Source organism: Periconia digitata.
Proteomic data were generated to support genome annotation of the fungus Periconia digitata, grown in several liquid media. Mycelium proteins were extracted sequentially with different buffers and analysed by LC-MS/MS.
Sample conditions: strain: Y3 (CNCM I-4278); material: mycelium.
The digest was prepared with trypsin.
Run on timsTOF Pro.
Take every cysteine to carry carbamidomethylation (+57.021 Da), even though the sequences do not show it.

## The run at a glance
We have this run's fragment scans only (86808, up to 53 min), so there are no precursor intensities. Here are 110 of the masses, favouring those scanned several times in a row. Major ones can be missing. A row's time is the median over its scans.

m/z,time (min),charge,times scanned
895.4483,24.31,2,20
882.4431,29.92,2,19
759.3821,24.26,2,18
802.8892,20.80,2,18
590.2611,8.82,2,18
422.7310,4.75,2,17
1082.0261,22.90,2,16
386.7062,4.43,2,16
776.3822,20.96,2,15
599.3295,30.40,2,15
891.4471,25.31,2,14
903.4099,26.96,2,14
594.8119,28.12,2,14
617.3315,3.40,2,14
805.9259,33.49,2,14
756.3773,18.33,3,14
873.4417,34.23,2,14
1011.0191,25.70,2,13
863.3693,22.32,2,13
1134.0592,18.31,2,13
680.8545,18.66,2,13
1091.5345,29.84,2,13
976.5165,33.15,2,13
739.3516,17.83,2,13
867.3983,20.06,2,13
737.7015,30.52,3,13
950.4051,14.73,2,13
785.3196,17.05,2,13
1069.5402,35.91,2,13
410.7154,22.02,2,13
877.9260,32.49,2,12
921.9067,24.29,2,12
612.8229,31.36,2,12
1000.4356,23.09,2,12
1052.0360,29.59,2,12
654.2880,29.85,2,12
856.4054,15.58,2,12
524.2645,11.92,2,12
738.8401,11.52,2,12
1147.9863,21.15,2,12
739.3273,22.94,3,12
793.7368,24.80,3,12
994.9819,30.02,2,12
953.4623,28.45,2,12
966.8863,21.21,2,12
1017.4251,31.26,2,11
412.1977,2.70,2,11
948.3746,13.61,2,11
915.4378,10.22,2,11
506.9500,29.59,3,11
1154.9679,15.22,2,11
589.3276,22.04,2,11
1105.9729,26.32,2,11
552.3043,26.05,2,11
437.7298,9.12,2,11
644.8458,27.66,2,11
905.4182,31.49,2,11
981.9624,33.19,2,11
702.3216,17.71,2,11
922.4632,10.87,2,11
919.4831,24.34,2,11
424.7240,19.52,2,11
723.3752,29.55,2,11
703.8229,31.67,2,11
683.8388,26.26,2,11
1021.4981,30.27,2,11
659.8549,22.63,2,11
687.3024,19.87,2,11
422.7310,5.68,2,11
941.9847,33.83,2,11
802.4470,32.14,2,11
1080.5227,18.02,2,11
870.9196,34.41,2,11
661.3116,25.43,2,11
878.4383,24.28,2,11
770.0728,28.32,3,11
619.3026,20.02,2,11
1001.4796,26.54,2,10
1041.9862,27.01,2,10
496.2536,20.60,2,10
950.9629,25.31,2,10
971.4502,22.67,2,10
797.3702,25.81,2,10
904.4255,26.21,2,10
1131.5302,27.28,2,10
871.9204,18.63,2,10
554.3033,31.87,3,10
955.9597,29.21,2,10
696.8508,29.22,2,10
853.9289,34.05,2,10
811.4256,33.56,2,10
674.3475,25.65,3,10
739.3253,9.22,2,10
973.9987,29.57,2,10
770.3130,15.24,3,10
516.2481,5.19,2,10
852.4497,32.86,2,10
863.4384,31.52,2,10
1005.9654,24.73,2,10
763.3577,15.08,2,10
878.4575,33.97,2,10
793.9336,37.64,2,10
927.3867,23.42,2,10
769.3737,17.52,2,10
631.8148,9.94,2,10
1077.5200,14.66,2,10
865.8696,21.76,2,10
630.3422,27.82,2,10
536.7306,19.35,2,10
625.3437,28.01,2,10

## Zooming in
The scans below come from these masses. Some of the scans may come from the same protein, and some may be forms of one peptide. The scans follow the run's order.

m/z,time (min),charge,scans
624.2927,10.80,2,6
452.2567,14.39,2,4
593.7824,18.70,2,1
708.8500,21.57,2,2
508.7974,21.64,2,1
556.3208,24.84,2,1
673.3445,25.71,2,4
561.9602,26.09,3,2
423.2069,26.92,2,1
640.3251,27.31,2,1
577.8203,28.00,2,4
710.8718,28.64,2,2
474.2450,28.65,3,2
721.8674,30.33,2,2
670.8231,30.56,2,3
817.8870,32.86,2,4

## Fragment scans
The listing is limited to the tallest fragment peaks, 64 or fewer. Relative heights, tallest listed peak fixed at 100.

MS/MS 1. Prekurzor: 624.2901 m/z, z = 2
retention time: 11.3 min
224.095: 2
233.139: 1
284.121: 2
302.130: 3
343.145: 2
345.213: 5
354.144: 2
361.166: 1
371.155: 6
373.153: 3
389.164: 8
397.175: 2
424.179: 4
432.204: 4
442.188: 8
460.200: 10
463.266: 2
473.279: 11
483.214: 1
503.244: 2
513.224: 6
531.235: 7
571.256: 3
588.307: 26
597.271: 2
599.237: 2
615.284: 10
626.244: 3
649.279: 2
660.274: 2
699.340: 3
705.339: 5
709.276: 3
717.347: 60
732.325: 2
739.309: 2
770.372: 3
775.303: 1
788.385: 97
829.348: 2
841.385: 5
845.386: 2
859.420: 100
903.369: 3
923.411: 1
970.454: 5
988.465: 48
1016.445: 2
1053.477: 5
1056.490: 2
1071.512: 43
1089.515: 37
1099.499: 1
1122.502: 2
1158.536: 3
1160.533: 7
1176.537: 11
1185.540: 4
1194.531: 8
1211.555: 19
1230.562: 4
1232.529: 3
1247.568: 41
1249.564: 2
Candidate sequences:
#1 ASTEAAEDQLGR: secure, 99%
Explained peaks: 859.420 -> y8+ | 788.385 -> y7+ | 717.347 -> y6+ | 988.465 -> y9+ | 1071.512 -> y10-H2O+ | 1247.568 -> precursor+ | 1089.515 -> y10+ | 588.307 -> y5+ | 1176.537 -> y11+ | 473.279 -> y4+ | 460.200 -> b5+ | 615.284 -> precursor-H2O++ | 442.188 -> b5-H2O+ | 389.164 -> b4+ | 531.235 -> b6+ | 371.155 -> b4-H2O+ | 513.224 -> b6-H2O+ | 970.454 -> y9-H2O+ | 432.204 -> a5+ | 1158.536 -> y11-H2O+ | 770.372 -> y7-H2O+ | 699.340 -> y6-H2O+ | 302.130 -> internal TEA | 903.369 -> b9+ | 660.274 -> b7+ | 1016.445 -> b10+ | 284.121 -> internal TEA-H2O | 503.244 -> a6+ | 361.166 -> a4+ | 775.303 -> b8+

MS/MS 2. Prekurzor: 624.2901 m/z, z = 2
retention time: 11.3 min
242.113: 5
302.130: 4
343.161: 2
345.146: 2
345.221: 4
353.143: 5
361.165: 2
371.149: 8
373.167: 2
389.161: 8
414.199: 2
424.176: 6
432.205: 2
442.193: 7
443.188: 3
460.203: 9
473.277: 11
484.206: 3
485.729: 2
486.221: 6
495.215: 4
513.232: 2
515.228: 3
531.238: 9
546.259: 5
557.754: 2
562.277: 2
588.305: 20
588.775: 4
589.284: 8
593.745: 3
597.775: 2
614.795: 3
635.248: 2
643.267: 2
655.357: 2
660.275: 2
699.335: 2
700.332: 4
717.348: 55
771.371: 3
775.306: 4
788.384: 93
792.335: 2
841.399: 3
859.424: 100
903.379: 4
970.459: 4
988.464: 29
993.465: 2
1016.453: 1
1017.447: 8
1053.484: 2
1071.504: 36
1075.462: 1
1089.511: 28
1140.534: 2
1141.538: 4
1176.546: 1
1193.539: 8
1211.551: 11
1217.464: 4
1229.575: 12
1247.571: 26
The same precursor as scan 1 and at about the same time. Recurring here: scan 1's y4+, y5+, y6+, y7+, y8+, y9+, y10+ and y11+.
Candidate sequences:
#1 ASTEAAEDQLGR: secure, 99%
Explained peaks: 859.424 -> y8+ | 788.384 -> y7+ | 717.348 -> y6+ | 1071.504 -> y10-H2O+ | 988.464 -> y9+ | 1089.511 -> y10+ | 1247.571 -> precursor+ | 588.305 -> y5+ | 473.277 -> y4+ | 460.203 -> b5+ | 531.238 -> b6+ | 389.161 -> b4+ | 371.149 -> b4-H2O+ | 442.193 -> b5-H2O+ | 486.221 -> y9-NH3++ | 242.113 -> b3-H2O+ | 903.379 -> b9+ | 345.221 -> y3+ | 775.306 -> b8+ | 588.775 -> y11++ | 700.332 -> y6-NH3+ | 970.459 -> y9-H2O+ | 771.371 -> y7-NH3+ | 841.399 -> y8-H2O+ | 513.232 -> b6-H2O+ | 432.205 -> a5+ | 699.335 -> y6-H2O+ | 373.167 -> internal TEAA | 660.275 -> b7+ | 485.729 -> y9-H2O++ | 414.199 -> internal DQLG | 1016.453 -> b10+ | 1176.546 -> y11+

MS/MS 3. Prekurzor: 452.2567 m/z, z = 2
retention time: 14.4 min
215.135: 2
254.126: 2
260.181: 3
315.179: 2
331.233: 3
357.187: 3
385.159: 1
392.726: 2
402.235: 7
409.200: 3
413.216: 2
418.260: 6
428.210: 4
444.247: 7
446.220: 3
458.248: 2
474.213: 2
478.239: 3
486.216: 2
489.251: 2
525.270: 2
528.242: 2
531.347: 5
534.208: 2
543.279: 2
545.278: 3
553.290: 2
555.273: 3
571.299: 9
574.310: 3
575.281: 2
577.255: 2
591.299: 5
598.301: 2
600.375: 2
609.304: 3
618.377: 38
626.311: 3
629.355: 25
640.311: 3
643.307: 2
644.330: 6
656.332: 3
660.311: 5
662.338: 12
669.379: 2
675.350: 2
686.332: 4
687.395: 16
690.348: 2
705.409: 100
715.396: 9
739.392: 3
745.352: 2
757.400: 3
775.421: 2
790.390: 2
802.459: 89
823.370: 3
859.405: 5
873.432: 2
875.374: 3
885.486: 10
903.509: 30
Candidate sequences:
#1 TPSSLSALK: secure, 99%
Explained peaks: 705.409 -> y7+ | 802.459 -> y8+ | 618.377 -> y6+ | 903.509 -> precursor+ | 687.395 -> y7-H2O+ | 418.260 -> y4+ | 644.330 -> b7+ | 531.347 -> y5+ | 739.392 -> b8-H2O+ | 626.311 -> b7-H2O+ | 555.273 -> b6-H2O+ | 757.400 -> b8+ | 331.233 -> y3+ | 600.375 -> y6-H2O+ | 392.726 -> y8-H2O++

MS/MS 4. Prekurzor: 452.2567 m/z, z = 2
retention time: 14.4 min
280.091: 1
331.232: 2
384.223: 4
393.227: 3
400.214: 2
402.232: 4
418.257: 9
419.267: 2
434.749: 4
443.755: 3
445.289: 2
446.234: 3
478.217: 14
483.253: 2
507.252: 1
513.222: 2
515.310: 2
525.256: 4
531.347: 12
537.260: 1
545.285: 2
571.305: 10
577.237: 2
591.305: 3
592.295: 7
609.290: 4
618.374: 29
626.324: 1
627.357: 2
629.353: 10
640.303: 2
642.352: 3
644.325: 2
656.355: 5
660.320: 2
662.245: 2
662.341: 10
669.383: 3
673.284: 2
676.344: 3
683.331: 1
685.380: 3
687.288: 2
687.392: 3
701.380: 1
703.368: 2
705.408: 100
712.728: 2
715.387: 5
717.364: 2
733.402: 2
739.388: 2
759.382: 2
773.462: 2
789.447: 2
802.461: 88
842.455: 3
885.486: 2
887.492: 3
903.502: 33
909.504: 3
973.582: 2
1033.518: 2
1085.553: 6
Same precursor as scan 3 and at about the same time. Recurring here: that scan's b7+, y3+, y5+, y6+, y7+ and y8+.
Candidate sequences:
#1 TPSSLSALK: secure, 99%
Explained peaks: 705.408 -> y7+ | 802.461 -> y8+ | 618.374 -> y6+ | 531.347 -> y5+ | 687.392 -> y7-H2O+ | 739.388 -> b8-H2O+ | 644.325 -> b7+ | 331.232 -> y3+

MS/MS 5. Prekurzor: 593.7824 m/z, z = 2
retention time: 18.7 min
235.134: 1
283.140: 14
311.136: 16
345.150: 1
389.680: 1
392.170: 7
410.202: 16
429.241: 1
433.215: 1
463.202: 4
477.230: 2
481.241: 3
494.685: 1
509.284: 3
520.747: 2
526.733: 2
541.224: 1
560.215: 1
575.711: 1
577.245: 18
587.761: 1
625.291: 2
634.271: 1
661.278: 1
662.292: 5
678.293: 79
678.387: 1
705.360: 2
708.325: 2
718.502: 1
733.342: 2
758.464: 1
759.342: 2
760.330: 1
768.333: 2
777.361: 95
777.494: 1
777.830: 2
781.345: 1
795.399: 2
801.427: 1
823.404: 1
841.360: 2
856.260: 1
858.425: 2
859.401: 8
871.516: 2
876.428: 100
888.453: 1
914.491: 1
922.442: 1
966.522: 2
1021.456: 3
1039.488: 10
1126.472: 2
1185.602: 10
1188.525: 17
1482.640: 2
Candidate sequences:
#1 FYVVTNAGCR: secure, 99%
Explained peaks: 876.428 -> y8+ | 777.361 -> y7+ | 678.293 -> y6+ | 577.245 -> y5+ | 311.136 -> b2+ | 410.202 -> b3+ | 283.140 -> a2+ | 1039.488 -> y9+ | 859.401 -> y8-NH3+ | 392.170 -> y3+ | 463.202 -> y4+ | 759.342 -> y7-H2O+ | 858.425 -> y8-H2O+ | 795.399 -> b7+ | 560.215 -> y5-NH3+ | 760.330 -> y7-NH3+

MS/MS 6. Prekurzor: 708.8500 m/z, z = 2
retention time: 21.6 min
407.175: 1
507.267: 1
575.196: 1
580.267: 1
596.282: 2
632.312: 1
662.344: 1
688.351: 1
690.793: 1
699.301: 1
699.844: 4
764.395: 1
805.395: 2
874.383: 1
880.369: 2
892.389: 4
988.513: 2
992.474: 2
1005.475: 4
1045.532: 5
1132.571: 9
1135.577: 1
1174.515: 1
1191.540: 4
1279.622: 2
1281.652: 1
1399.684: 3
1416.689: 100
Candidate sequences:
#1 HFSGPGAQAFLER: probable, 85%
#2 something unlisted: outside chance, 15%
Explained peaks: 1132.571 -> y11+ | 1045.532 -> y10+ | 699.844 -> precursor-H2O++ | 988.513 -> y9+ | 1279.622 -> y12+

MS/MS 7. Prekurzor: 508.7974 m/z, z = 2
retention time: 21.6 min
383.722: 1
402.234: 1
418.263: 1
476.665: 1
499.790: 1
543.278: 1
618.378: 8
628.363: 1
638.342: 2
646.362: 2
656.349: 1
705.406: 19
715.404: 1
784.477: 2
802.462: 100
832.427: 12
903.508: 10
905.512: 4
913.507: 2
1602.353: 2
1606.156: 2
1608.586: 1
Against scan 3, the neutral mass is about 113.08 Da heavier. The peaks in common include that scan's y4+, y6+, y7+ and y8+.
Candidate sequences:
#1 ITPSSLSALK: secure, 99%
Explained peaks: 802.462 -> y8+ | 705.406 -> y7+ | 903.508 -> y9+ | 618.378 -> y6+ | 499.790 -> precursor-H2O++ | 418.263 -> y4+

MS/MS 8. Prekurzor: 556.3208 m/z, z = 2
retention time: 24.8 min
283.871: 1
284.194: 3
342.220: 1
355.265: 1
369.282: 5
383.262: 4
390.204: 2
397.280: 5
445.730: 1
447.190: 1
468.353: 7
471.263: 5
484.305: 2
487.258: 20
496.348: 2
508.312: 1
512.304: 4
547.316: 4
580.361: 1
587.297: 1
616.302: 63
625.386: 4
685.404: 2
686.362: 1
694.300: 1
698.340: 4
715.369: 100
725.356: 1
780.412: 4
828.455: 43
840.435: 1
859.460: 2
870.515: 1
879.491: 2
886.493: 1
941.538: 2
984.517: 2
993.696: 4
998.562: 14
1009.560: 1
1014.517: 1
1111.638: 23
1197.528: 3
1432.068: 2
Candidate sequences:
#1 IGLIVEGSPAR: secure, 99%
Explained peaks: 715.369 -> y7+ | 616.302 -> y6+ | 828.455 -> y8+ | 1111.638 -> precursor+ | 487.258 -> y5+ | 998.562 -> y10+ | 468.353 -> a5+ | 369.282 -> a4+ | 397.280 -> b4+ | 625.386 -> b6+ | 383.262 -> internal GLIV | 698.340 -> y7-NH3+ | 547.316 -> precursor-H2O++ | 284.194 -> b3+ | 496.348 -> b5+ | 941.538 -> y9+

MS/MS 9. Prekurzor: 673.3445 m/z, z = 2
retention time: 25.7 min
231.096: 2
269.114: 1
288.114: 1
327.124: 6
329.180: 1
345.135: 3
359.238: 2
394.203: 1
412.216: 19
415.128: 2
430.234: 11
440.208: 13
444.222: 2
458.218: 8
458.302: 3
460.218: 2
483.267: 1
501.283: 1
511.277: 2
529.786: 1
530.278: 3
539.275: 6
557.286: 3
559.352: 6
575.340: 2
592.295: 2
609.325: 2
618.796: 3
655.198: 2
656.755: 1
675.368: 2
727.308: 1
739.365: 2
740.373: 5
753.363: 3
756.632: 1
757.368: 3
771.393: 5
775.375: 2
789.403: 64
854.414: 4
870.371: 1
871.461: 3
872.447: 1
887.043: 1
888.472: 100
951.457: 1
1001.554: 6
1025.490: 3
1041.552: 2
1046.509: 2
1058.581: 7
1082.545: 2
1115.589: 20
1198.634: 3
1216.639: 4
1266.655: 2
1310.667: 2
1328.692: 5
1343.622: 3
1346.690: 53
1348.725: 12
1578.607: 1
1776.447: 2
Candidate sequences:
#1 ETGGIVDDTVIAR: secure, 99%
Explained peaks: 888.472 -> y8+ | 789.403 -> y7+ | 1115.589 -> y11+ | 440.208 -> b5-H2O+ | 458.218 -> b5+ | 1058.581 -> y10+ | 1001.554 -> y9+ | 559.352 -> y5+ | 539.275 -> b6-H2O+ | 327.124 -> b4-H2O+ | 771.393 -> y7-H2O+ | 1216.639 -> y12+ | 345.135 -> b4+ | 871.461 -> y8-NH3+ | 1198.634 -> y12-H2O+ | 557.286 -> b6+ | 458.302 -> y4+ | 359.238 -> y3+ | 231.096 -> b2+ | 1082.545 -> b11-H2O+ | 1041.552 -> y10-NH3+ | 329.180 -> y6-NH3++ | 501.283 -> y9++ | 529.786 -> y10++ | 288.114 -> b3+ | 870.371 -> b9-H2O+

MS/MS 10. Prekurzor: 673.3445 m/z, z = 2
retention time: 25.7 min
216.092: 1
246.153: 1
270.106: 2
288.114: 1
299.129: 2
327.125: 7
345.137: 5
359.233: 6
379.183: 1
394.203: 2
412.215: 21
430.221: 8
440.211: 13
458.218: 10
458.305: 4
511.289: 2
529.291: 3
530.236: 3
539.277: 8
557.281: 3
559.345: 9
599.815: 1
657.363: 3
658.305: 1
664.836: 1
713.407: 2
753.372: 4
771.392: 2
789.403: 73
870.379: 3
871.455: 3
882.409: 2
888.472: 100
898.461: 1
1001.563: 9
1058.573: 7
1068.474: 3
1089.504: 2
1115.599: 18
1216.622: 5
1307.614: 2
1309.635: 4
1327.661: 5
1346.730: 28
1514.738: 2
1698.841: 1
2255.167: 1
The same precursor as scan 9 and at about the same time. Recurring here: that scan's y4+, y5+, y7+, y8+, y9+, y10+, y11+ and y12+.
Candidate sequences:
#1 ETGGIVDDTVIAR: secure, 99%
Explained peaks: 888.472 -> y8+ | 789.403 -> y7+ | 1115.599 -> y11+ | 440.211 -> b5-H2O+ | 458.218 -> b5+ | 559.345 -> y5+ | 1001.563 -> y9+ | 539.277 -> b6-H2O+ | 1058.573 -> y10+ | 327.125 -> b4-H2O+ | 359.233 -> y3+ | 1216.622 -> y12+ | 345.137 -> b4+ | 458.305 -> y4+ | 557.281 -> b6+ | 870.379 -> b9-H2O+ | 871.455 -> y8-NH3+ | 529.291 -> a6+ | 270.106 -> b3-H2O+ | 771.392 -> y7-H2O+ | 288.114 -> b3+ | 664.836 -> precursor-NH3++ | 599.815 -> y12-H2O++ | 246.153 -> y2+

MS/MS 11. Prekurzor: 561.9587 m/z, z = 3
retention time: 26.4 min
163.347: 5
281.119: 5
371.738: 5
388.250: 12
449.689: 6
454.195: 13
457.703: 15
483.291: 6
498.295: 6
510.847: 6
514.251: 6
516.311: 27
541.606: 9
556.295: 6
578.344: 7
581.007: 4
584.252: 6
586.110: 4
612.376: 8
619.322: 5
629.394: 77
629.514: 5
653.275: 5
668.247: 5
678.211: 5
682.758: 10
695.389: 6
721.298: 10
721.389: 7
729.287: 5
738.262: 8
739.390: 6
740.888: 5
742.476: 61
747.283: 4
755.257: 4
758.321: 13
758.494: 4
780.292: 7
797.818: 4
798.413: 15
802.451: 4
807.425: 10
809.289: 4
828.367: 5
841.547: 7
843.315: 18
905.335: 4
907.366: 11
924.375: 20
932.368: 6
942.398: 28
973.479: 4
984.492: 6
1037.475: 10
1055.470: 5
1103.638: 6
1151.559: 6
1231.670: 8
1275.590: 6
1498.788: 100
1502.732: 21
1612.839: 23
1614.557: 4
Candidate sequences:
#1 ANGGFHGDSVILQQLK: secure, 99%
Explained peaks: 1498.788 -> y14+ | 629.394 -> y5+ | 742.476 -> y6+ | 942.398 -> b10+ | 516.311 -> y4+ | 1612.839 -> y15+ | 924.375 -> b10-H2O+ | 798.413 -> y15-NH3++ | 388.250 -> y3+ | 1037.475 -> b11-H2O+ | 612.376 -> y5-NH3+ | 721.389 -> y13++ | 841.547 -> y7+ | 584.252 -> b6+ | 483.291 -> internal ILQQ | 1055.470 -> b11+ | 740.888 -> y14-H2O++ | 371.738 -> y6++

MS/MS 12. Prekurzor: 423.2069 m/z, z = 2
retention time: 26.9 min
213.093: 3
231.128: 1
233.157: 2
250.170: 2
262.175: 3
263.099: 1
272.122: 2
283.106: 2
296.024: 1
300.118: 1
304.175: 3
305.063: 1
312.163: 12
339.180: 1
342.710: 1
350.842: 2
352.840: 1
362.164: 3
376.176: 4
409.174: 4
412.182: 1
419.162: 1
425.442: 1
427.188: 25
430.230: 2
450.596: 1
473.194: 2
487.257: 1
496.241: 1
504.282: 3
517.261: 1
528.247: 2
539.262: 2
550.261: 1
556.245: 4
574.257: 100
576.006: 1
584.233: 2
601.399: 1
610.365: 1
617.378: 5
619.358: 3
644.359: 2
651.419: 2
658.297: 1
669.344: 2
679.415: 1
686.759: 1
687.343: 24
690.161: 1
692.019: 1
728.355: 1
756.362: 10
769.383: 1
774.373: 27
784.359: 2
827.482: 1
Candidate sequences:
#1 ASLFDVGH: secure, 99%
Explained peaks: 574.257 -> y5+ | 774.373 -> y7+ | 427.188 -> y4+ | 687.343 -> y6+ | 312.163 -> y3+ | 756.362 -> y7-H2O+ | 556.245 -> y5-H2O+ | 409.174 -> y4-H2O+ | 213.093 -> y2+ | 272.122 -> internal DVG | 263.099 -> internal FD

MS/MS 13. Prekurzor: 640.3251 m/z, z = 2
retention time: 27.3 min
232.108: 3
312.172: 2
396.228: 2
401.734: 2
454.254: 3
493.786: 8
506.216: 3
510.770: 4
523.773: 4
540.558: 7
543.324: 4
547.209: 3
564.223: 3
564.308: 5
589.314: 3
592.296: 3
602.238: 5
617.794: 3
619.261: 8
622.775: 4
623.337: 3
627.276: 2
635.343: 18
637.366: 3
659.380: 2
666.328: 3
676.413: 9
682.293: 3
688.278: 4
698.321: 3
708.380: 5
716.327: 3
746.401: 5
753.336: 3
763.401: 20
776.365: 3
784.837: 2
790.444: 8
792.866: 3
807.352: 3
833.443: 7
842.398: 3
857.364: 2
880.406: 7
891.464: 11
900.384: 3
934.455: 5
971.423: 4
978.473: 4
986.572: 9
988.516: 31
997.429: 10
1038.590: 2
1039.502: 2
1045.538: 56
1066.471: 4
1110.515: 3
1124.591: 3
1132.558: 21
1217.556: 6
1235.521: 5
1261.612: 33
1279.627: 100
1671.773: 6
Against scan 6, this peptide measures about 137.05 Da lighter. Shared peaks include that scan's y9+, y10+ and y11+.
Candidate sequences:
#1 FSGPGAQAFLER: secure, 99%
Explained peaks: 1279.627 -> precursor+ | 1045.538 -> y10+ | 988.516 -> y9+ | 1132.558 -> y11+ | 763.401 -> y6+ | 635.343 -> y5+ | 891.464 -> y8+ | 564.308 -> y4+ | 716.327 -> b8+ | 698.321 -> b8-H2O+ | 627.276 -> b7-H2O+

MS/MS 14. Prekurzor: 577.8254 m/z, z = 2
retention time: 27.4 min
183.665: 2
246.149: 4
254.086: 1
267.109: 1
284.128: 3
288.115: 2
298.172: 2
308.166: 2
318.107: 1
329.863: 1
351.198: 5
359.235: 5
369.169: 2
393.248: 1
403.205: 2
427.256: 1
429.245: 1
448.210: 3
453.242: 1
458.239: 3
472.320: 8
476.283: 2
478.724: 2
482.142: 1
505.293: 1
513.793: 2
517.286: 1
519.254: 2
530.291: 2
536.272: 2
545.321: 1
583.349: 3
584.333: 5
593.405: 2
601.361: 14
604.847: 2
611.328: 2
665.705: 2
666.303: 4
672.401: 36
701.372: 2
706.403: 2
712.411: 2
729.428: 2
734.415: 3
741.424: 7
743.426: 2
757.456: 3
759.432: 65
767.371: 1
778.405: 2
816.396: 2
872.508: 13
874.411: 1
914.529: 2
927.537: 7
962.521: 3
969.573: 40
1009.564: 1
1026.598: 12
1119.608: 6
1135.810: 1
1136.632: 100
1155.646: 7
Candidate sequences:
#1 QGPLSAEILAR: secure, 99%
Explained peaks: 759.432 -> y7+ | 969.573 -> y9+ | 672.401 -> y6+ | 601.361 -> y5+ | 872.508 -> y8+ | 1026.598 -> y10+ | 472.320 -> y4+ | 741.424 -> y7-H2O+ | 359.235 -> y3+ | 584.333 -> y5-NH3+ | 246.149 -> y2+ | 666.303 -> b7-NH3+ | 962.521 -> b10-H2O+ | 583.349 -> y5-H2O+ | 513.793 -> y10++ | 288.115 -> internal SAE | 298.172 -> internal PLS | 778.405 -> b8-H2O+ | 536.272 -> b6-H2O+ | 476.283 -> y9-H2O++ | 505.293 -> y10-NH3++ | 1009.564 -> y10-NH3+

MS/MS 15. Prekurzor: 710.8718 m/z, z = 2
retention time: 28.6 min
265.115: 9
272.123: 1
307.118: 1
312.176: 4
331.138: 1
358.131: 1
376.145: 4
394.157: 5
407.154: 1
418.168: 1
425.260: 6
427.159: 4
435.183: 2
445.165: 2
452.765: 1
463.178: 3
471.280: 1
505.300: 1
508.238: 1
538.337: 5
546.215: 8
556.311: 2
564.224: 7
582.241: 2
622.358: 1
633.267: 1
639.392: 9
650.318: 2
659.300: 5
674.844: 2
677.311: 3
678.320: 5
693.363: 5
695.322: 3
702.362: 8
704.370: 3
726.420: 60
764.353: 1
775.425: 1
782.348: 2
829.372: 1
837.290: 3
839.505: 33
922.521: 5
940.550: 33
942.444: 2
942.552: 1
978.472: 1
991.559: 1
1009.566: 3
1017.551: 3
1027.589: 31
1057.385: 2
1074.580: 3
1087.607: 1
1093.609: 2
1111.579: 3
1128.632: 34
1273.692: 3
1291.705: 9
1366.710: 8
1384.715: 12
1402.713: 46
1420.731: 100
Candidate sequences:
#1 EYTSTLSTLLHR: secure, 99%
Explained peaks: 1420.731 -> precursor+ | 726.420 -> y6+ | 1128.632 -> y10+ | 940.550 -> y8+ | 839.505 -> y7+ | 1027.589 -> y9+ | 639.392 -> y5+ | 1291.705 -> y11+ | 265.115 -> a2+ | 702.362 -> precursor-NH3++ | 564.224 -> b5-H2O+ | 425.260 -> y3+ | 538.337 -> y4+ | 394.157 -> b3+ | 312.176 -> y2+ | 376.145 -> b3-H2O+ | 463.178 -> b4-H2O+ | 1009.566 -> y9-H2O+ | 695.322 -> b6+ | 677.311 -> b6-H2O+ | 1273.692 -> y11-H2O+ | 582.241 -> b5+ | 782.348 -> b7+ | 556.311 -> y10-NH3++ | 978.472 -> b9-H2O+ | 622.358 -> y5-NH3+ | 505.300 -> y9-H2O++ | 764.353 -> b7-H2O+

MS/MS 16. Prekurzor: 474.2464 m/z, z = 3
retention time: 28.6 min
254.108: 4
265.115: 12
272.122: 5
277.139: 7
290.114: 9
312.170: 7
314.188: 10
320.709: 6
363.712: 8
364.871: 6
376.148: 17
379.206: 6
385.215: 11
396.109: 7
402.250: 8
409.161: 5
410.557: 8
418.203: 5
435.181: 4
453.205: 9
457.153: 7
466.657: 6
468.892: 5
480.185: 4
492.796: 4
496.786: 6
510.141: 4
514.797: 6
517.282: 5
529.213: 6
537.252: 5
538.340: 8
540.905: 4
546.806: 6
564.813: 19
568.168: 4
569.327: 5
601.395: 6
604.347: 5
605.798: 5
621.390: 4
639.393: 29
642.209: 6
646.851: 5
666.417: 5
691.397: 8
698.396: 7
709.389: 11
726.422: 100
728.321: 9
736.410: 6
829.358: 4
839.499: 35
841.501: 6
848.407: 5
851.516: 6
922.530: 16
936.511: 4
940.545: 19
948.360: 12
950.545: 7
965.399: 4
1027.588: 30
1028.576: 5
Same neutral mass as scan 15, in a different charge state and at about the same time. Shared peaks include scan 15's y2+, y4+, y5+, y6+, y7+, y8+ and y9+.
Candidate sequences:
#1 EYTSTLSTLLHR: secure, 99%
Explained peaks: 726.422 -> y6+ | 839.499 -> y7+ | 1027.588 -> y9+ | 639.393 -> y5+ | 564.813 -> y10++ | 940.545 -> y8+ | 376.148 -> b3-H2O+ | 922.530 -> y8-H2O+ | 265.115 -> a2+ | 709.389 -> y6-NH3+ | 538.340 -> y4+ | 363.712 -> y6++ | 312.170 -> y2+

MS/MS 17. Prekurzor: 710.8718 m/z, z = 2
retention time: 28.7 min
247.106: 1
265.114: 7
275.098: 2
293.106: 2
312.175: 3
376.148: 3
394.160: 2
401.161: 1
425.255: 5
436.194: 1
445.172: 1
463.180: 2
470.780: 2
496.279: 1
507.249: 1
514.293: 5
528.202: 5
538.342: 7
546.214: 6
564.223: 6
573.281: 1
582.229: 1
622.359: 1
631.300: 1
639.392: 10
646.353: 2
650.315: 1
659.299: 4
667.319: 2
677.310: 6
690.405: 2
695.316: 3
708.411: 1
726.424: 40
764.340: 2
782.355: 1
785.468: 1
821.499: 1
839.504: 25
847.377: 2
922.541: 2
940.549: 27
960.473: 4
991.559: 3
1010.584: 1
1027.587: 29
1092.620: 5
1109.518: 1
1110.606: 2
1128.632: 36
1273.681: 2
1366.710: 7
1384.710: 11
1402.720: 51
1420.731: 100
The same precursor as scan 15 and at about the same time. Recurring here: scan 15's y3+, y4+, y5+, y6+, y7+, y8+, y9+ and y10+.
Candidate sequences:
#1 EYTSTLSTLLHR: secure, 99%
Explained peaks: 1420.731 -> precursor+ | 726.424 -> y6+ | 1128.632 -> y10+ | 1027.587 -> y9+ | 940.549 -> y8+ | 839.504 -> y7+ | 639.392 -> y5+ | 265.114 -> a2+ | 538.342 -> y4+ | 677.310 -> b6-H2O+ | 564.223 -> b5-H2O+ | 425.255 -> y3+ | 514.293 -> y9++ | 695.316 -> b6+ | 312.175 -> y2+ | 376.148 -> b3-H2O+ | 1110.606 -> y10-H2O+ | 293.106 -> b2+ | 463.180 -> b4-H2O+ | 646.353 -> y11++ | 922.541 -> y8-H2O+ | 394.160 -> b3+ | 275.098 -> b2-H2O+ | 470.780 -> y8++ | 764.340 -> b7-H2O+ | 1273.681 -> y11-H2O+ | 622.359 -> y5-NH3+ | 782.355 -> b7+ | 821.499 -> y7-H2O+ | 708.411 -> y6-H2O+ | 582.229 -> b5+

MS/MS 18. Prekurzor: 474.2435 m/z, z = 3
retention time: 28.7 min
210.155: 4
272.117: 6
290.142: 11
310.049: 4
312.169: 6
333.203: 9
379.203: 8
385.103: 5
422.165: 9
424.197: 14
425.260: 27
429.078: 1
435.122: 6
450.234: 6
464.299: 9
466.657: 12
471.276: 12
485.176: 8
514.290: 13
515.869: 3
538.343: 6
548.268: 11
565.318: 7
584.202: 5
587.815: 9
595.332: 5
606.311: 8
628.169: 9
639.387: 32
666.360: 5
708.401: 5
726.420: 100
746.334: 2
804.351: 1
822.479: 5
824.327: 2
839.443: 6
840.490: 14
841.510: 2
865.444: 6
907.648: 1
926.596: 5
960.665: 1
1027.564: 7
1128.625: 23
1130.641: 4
The same precursor as scan 16 and at about the same time. The peaks in common include that scan's y2+, y4+, y5+ and y6+.
Candidate sequences:
#1 EYTSTLSTLLHR: secure, 99%
Explained peaks: 726.420 -> y6+ | 639.387 -> y5+ | 425.260 -> y3+ | 1128.625 -> y10+ | 514.290 -> y9++ | 1027.564 -> y9+ | 312.169 -> y2+ | 538.343 -> y4+ | 708.401 -> y6-H2O+ | 822.479 -> y7-NH3+

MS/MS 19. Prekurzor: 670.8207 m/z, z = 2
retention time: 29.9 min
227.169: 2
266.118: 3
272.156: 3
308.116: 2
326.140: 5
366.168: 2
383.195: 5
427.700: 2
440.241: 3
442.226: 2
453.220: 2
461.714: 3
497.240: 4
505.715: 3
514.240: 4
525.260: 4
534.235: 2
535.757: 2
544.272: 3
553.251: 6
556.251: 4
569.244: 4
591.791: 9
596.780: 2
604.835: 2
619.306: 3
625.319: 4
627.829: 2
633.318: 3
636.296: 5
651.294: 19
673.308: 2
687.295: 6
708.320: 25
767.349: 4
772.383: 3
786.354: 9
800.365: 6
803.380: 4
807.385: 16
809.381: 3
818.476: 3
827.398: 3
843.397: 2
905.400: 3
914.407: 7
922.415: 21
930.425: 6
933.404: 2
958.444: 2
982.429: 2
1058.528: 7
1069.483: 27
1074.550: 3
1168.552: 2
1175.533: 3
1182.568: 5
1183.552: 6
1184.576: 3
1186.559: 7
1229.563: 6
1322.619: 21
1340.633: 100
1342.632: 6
Against scan 12, this peptide measures about 495.23 Da heavier. Moved by the same mass: that scan's y2+ to 708.320 (y6+ here), y3+ to 807.385 (y7+ here), y4+ to 922.415 (y8+ here), y5+ to 1069.483 (y9+ here), y6+ to 1182.568 (y10+ here).
Candidate sequences:
#1 ASLFDVGHMVQH: secure, 99%
Explained peaks: 1340.633 -> precursor+ | 1069.483 -> y9+ | 708.320 -> y6+ | 922.415 -> y8+ | 651.294 -> y5+ | 807.385 -> y7+ | 591.791 -> y10++ | 1182.568 -> y10+ | 383.195 -> y3+ | 514.240 -> y4+ | 633.318 -> b6+ | 905.400 -> y8-NH3+ | 827.398 -> b8+ | 272.156 -> b3+ | 461.714 -> y8++ | 809.381 -> b8-H2O+ | 1168.552 -> b11-NH3+ | 366.168 -> y3-NH3+ | 958.444 -> b9+

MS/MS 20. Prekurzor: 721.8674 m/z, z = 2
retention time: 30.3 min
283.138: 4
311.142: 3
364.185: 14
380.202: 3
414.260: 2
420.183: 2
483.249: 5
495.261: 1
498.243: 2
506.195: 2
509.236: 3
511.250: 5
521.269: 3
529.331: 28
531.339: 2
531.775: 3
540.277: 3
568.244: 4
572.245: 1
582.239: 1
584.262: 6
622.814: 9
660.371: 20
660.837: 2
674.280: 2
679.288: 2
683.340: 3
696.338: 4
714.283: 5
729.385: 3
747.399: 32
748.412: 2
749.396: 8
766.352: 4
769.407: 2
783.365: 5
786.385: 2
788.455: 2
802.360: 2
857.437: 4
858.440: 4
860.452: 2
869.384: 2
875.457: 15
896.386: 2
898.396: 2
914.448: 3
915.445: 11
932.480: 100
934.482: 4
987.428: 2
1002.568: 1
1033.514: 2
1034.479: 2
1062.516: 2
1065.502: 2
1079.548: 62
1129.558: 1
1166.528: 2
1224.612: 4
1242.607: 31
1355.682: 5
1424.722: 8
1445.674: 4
Candidate sequences:
#1 SLYFGQSMPATIK: secure, 99%
Explained peaks: 932.480 -> y9+ | 1079.548 -> y10+ | 747.399 -> y7+ | 1242.607 -> y11+ | 529.331 -> y5+ | 660.371 -> y6+ | 875.457 -> y8+ | 364.185 -> b3+ | 915.445 -> y9-NH3+ | 511.250 -> b4+ | 783.365 -> b7+ | 1355.682 -> y12+ | 857.437 -> y8-H2O+ | 858.440 -> y8-NH3+ | 696.338 -> b6+ | 1224.612 -> y11-H2O+ | 729.385 -> y7-H2O+ | 540.277 -> y10++ | 896.386 -> b8-H2O+ | 1062.516 -> y10-NH3+ | 420.183 -> internal FGQS

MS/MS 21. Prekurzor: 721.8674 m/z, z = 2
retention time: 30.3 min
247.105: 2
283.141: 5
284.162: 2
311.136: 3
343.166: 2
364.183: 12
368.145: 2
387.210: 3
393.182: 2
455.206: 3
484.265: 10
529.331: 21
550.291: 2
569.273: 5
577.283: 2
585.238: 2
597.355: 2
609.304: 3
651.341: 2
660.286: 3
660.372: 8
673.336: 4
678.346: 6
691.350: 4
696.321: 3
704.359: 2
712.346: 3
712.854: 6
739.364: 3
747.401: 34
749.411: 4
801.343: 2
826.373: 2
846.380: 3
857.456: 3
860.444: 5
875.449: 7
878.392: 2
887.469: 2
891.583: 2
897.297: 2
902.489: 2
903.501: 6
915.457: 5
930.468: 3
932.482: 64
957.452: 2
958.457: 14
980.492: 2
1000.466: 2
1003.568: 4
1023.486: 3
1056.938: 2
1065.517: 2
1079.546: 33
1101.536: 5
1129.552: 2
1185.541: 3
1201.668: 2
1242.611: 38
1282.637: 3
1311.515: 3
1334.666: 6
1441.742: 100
Same precursor as scan 20 and at about the same time. Recurring here: scan 20's b3+, y5+, y6+, y7+, y8+, y9+, y10+ and y11+.
Candidate sequences:
#1 SLYFGQSMPATIK: secure, 99%
Explained peaks: 932.482 -> y9+ | 1242.611 -> y11+ | 747.401 -> y7+ | 1079.546 -> y10+ | 529.331 -> y5+ | 364.183 -> b3+ | 660.372 -> y6+ | 875.449 -> y8+ | 712.854 -> precursor-H2O++ | 678.346 -> y12++ | 283.141 -> internal YF-CO | 915.457 -> y9-NH3+ | 696.321 -> b6+ | 857.456 -> y8-H2O+ | 311.136 -> internal YF

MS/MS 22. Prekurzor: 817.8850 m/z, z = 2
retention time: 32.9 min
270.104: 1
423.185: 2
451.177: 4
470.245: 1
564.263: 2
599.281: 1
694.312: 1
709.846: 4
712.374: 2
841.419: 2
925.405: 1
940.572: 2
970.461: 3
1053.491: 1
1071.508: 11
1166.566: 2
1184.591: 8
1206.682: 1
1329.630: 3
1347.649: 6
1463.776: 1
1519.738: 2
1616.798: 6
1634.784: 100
Candidate sequences:
#1 DTAYLTEELEHWK: secure, 99%
Explained peaks: 1071.508 -> y8+ | 1184.591 -> y9+ | 1347.649 -> y10+ | 709.846 -> y11++ | 451.177 -> b4+ | 1329.630 -> y10-H2O+ | 970.461 -> y7+ | 564.263 -> b5+ | 841.419 -> y6+ | 1166.566 -> y9-H2O+ | 423.185 -> a4+ | 712.374 -> y5+ | 1519.738 -> y12+ | 1053.491 -> y8-H2O+ | 470.245 -> y3+ | 270.104 -> b3-H2O+

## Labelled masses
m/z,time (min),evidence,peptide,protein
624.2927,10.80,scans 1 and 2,ASTEAAEDQLGR,Aminomethyltransferase (A0A9W4UDL8)
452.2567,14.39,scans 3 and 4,TPSSLSALK,Aminomethyltransferase (A0A9W4UDL8)
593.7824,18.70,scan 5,FYVVTNAGCR,Aminomethyltransferase (A0A9W4UDL8)
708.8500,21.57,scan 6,HFSGPGAQAFLER,Aminomethyltransferase (A0A9W4UDL8)
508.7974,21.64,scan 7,ITPSSLSALK,Aminomethyltransferase (A0A9W4UDL8)
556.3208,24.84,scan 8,IGLIVEGSPAR,Aminomethyltransferase (A0A9W4UDL8)
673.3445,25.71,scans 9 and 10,ETGGIVDDTVIAR,Aminomethyltransferase (A0A9W4UDL8)
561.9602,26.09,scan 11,ANGGFHGDSVILQQLK,Aminomethyltransferase (A0A9W4UDL8)
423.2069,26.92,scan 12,ASLFDVGH,Aminomethyltransferase (A0A9W4UDL8)
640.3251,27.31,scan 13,FSGPGAQAFLER,Aminomethyltransferase (A0A9W4UDL8)
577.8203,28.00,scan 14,QGPLSAEILAR,Aminomethyltransferase (A0A9W4UDL8)
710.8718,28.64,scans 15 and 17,EYTSTLSTLLHR,Aminomethyltransferase (A0A9W4UDL8)
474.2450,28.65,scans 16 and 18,EYTSTLSTLLHR,Aminomethyltransferase (A0A9W4UDL8)
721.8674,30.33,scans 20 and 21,SLYFGQSMPATIK,Aminomethyltransferase (A0A9W4UDL8)
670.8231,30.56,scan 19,ASLFDVGHMVQH,Aminomethyltransferase (A0A9W4UDL8)
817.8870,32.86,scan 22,DTAYLTEELEHWK,Aminomethyltransferase (A0A9W4UDL8)

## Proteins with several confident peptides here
- Scans 1, 2, 3, 4, 5, 6, 7, 8, 9, 10, 11, 12, 13, 14, 15, 16, 17, 18, 19, 20, 21 and 22: 15 peptides of Aminomethyltransferase (PDIGIT_LOCUS7318, A0A9W4UDL8). These scans cover residues 100-111, 153-212, 217-226, 229-241, 263-273, 285-297, 385-400 and 413-423 of its 498 residues.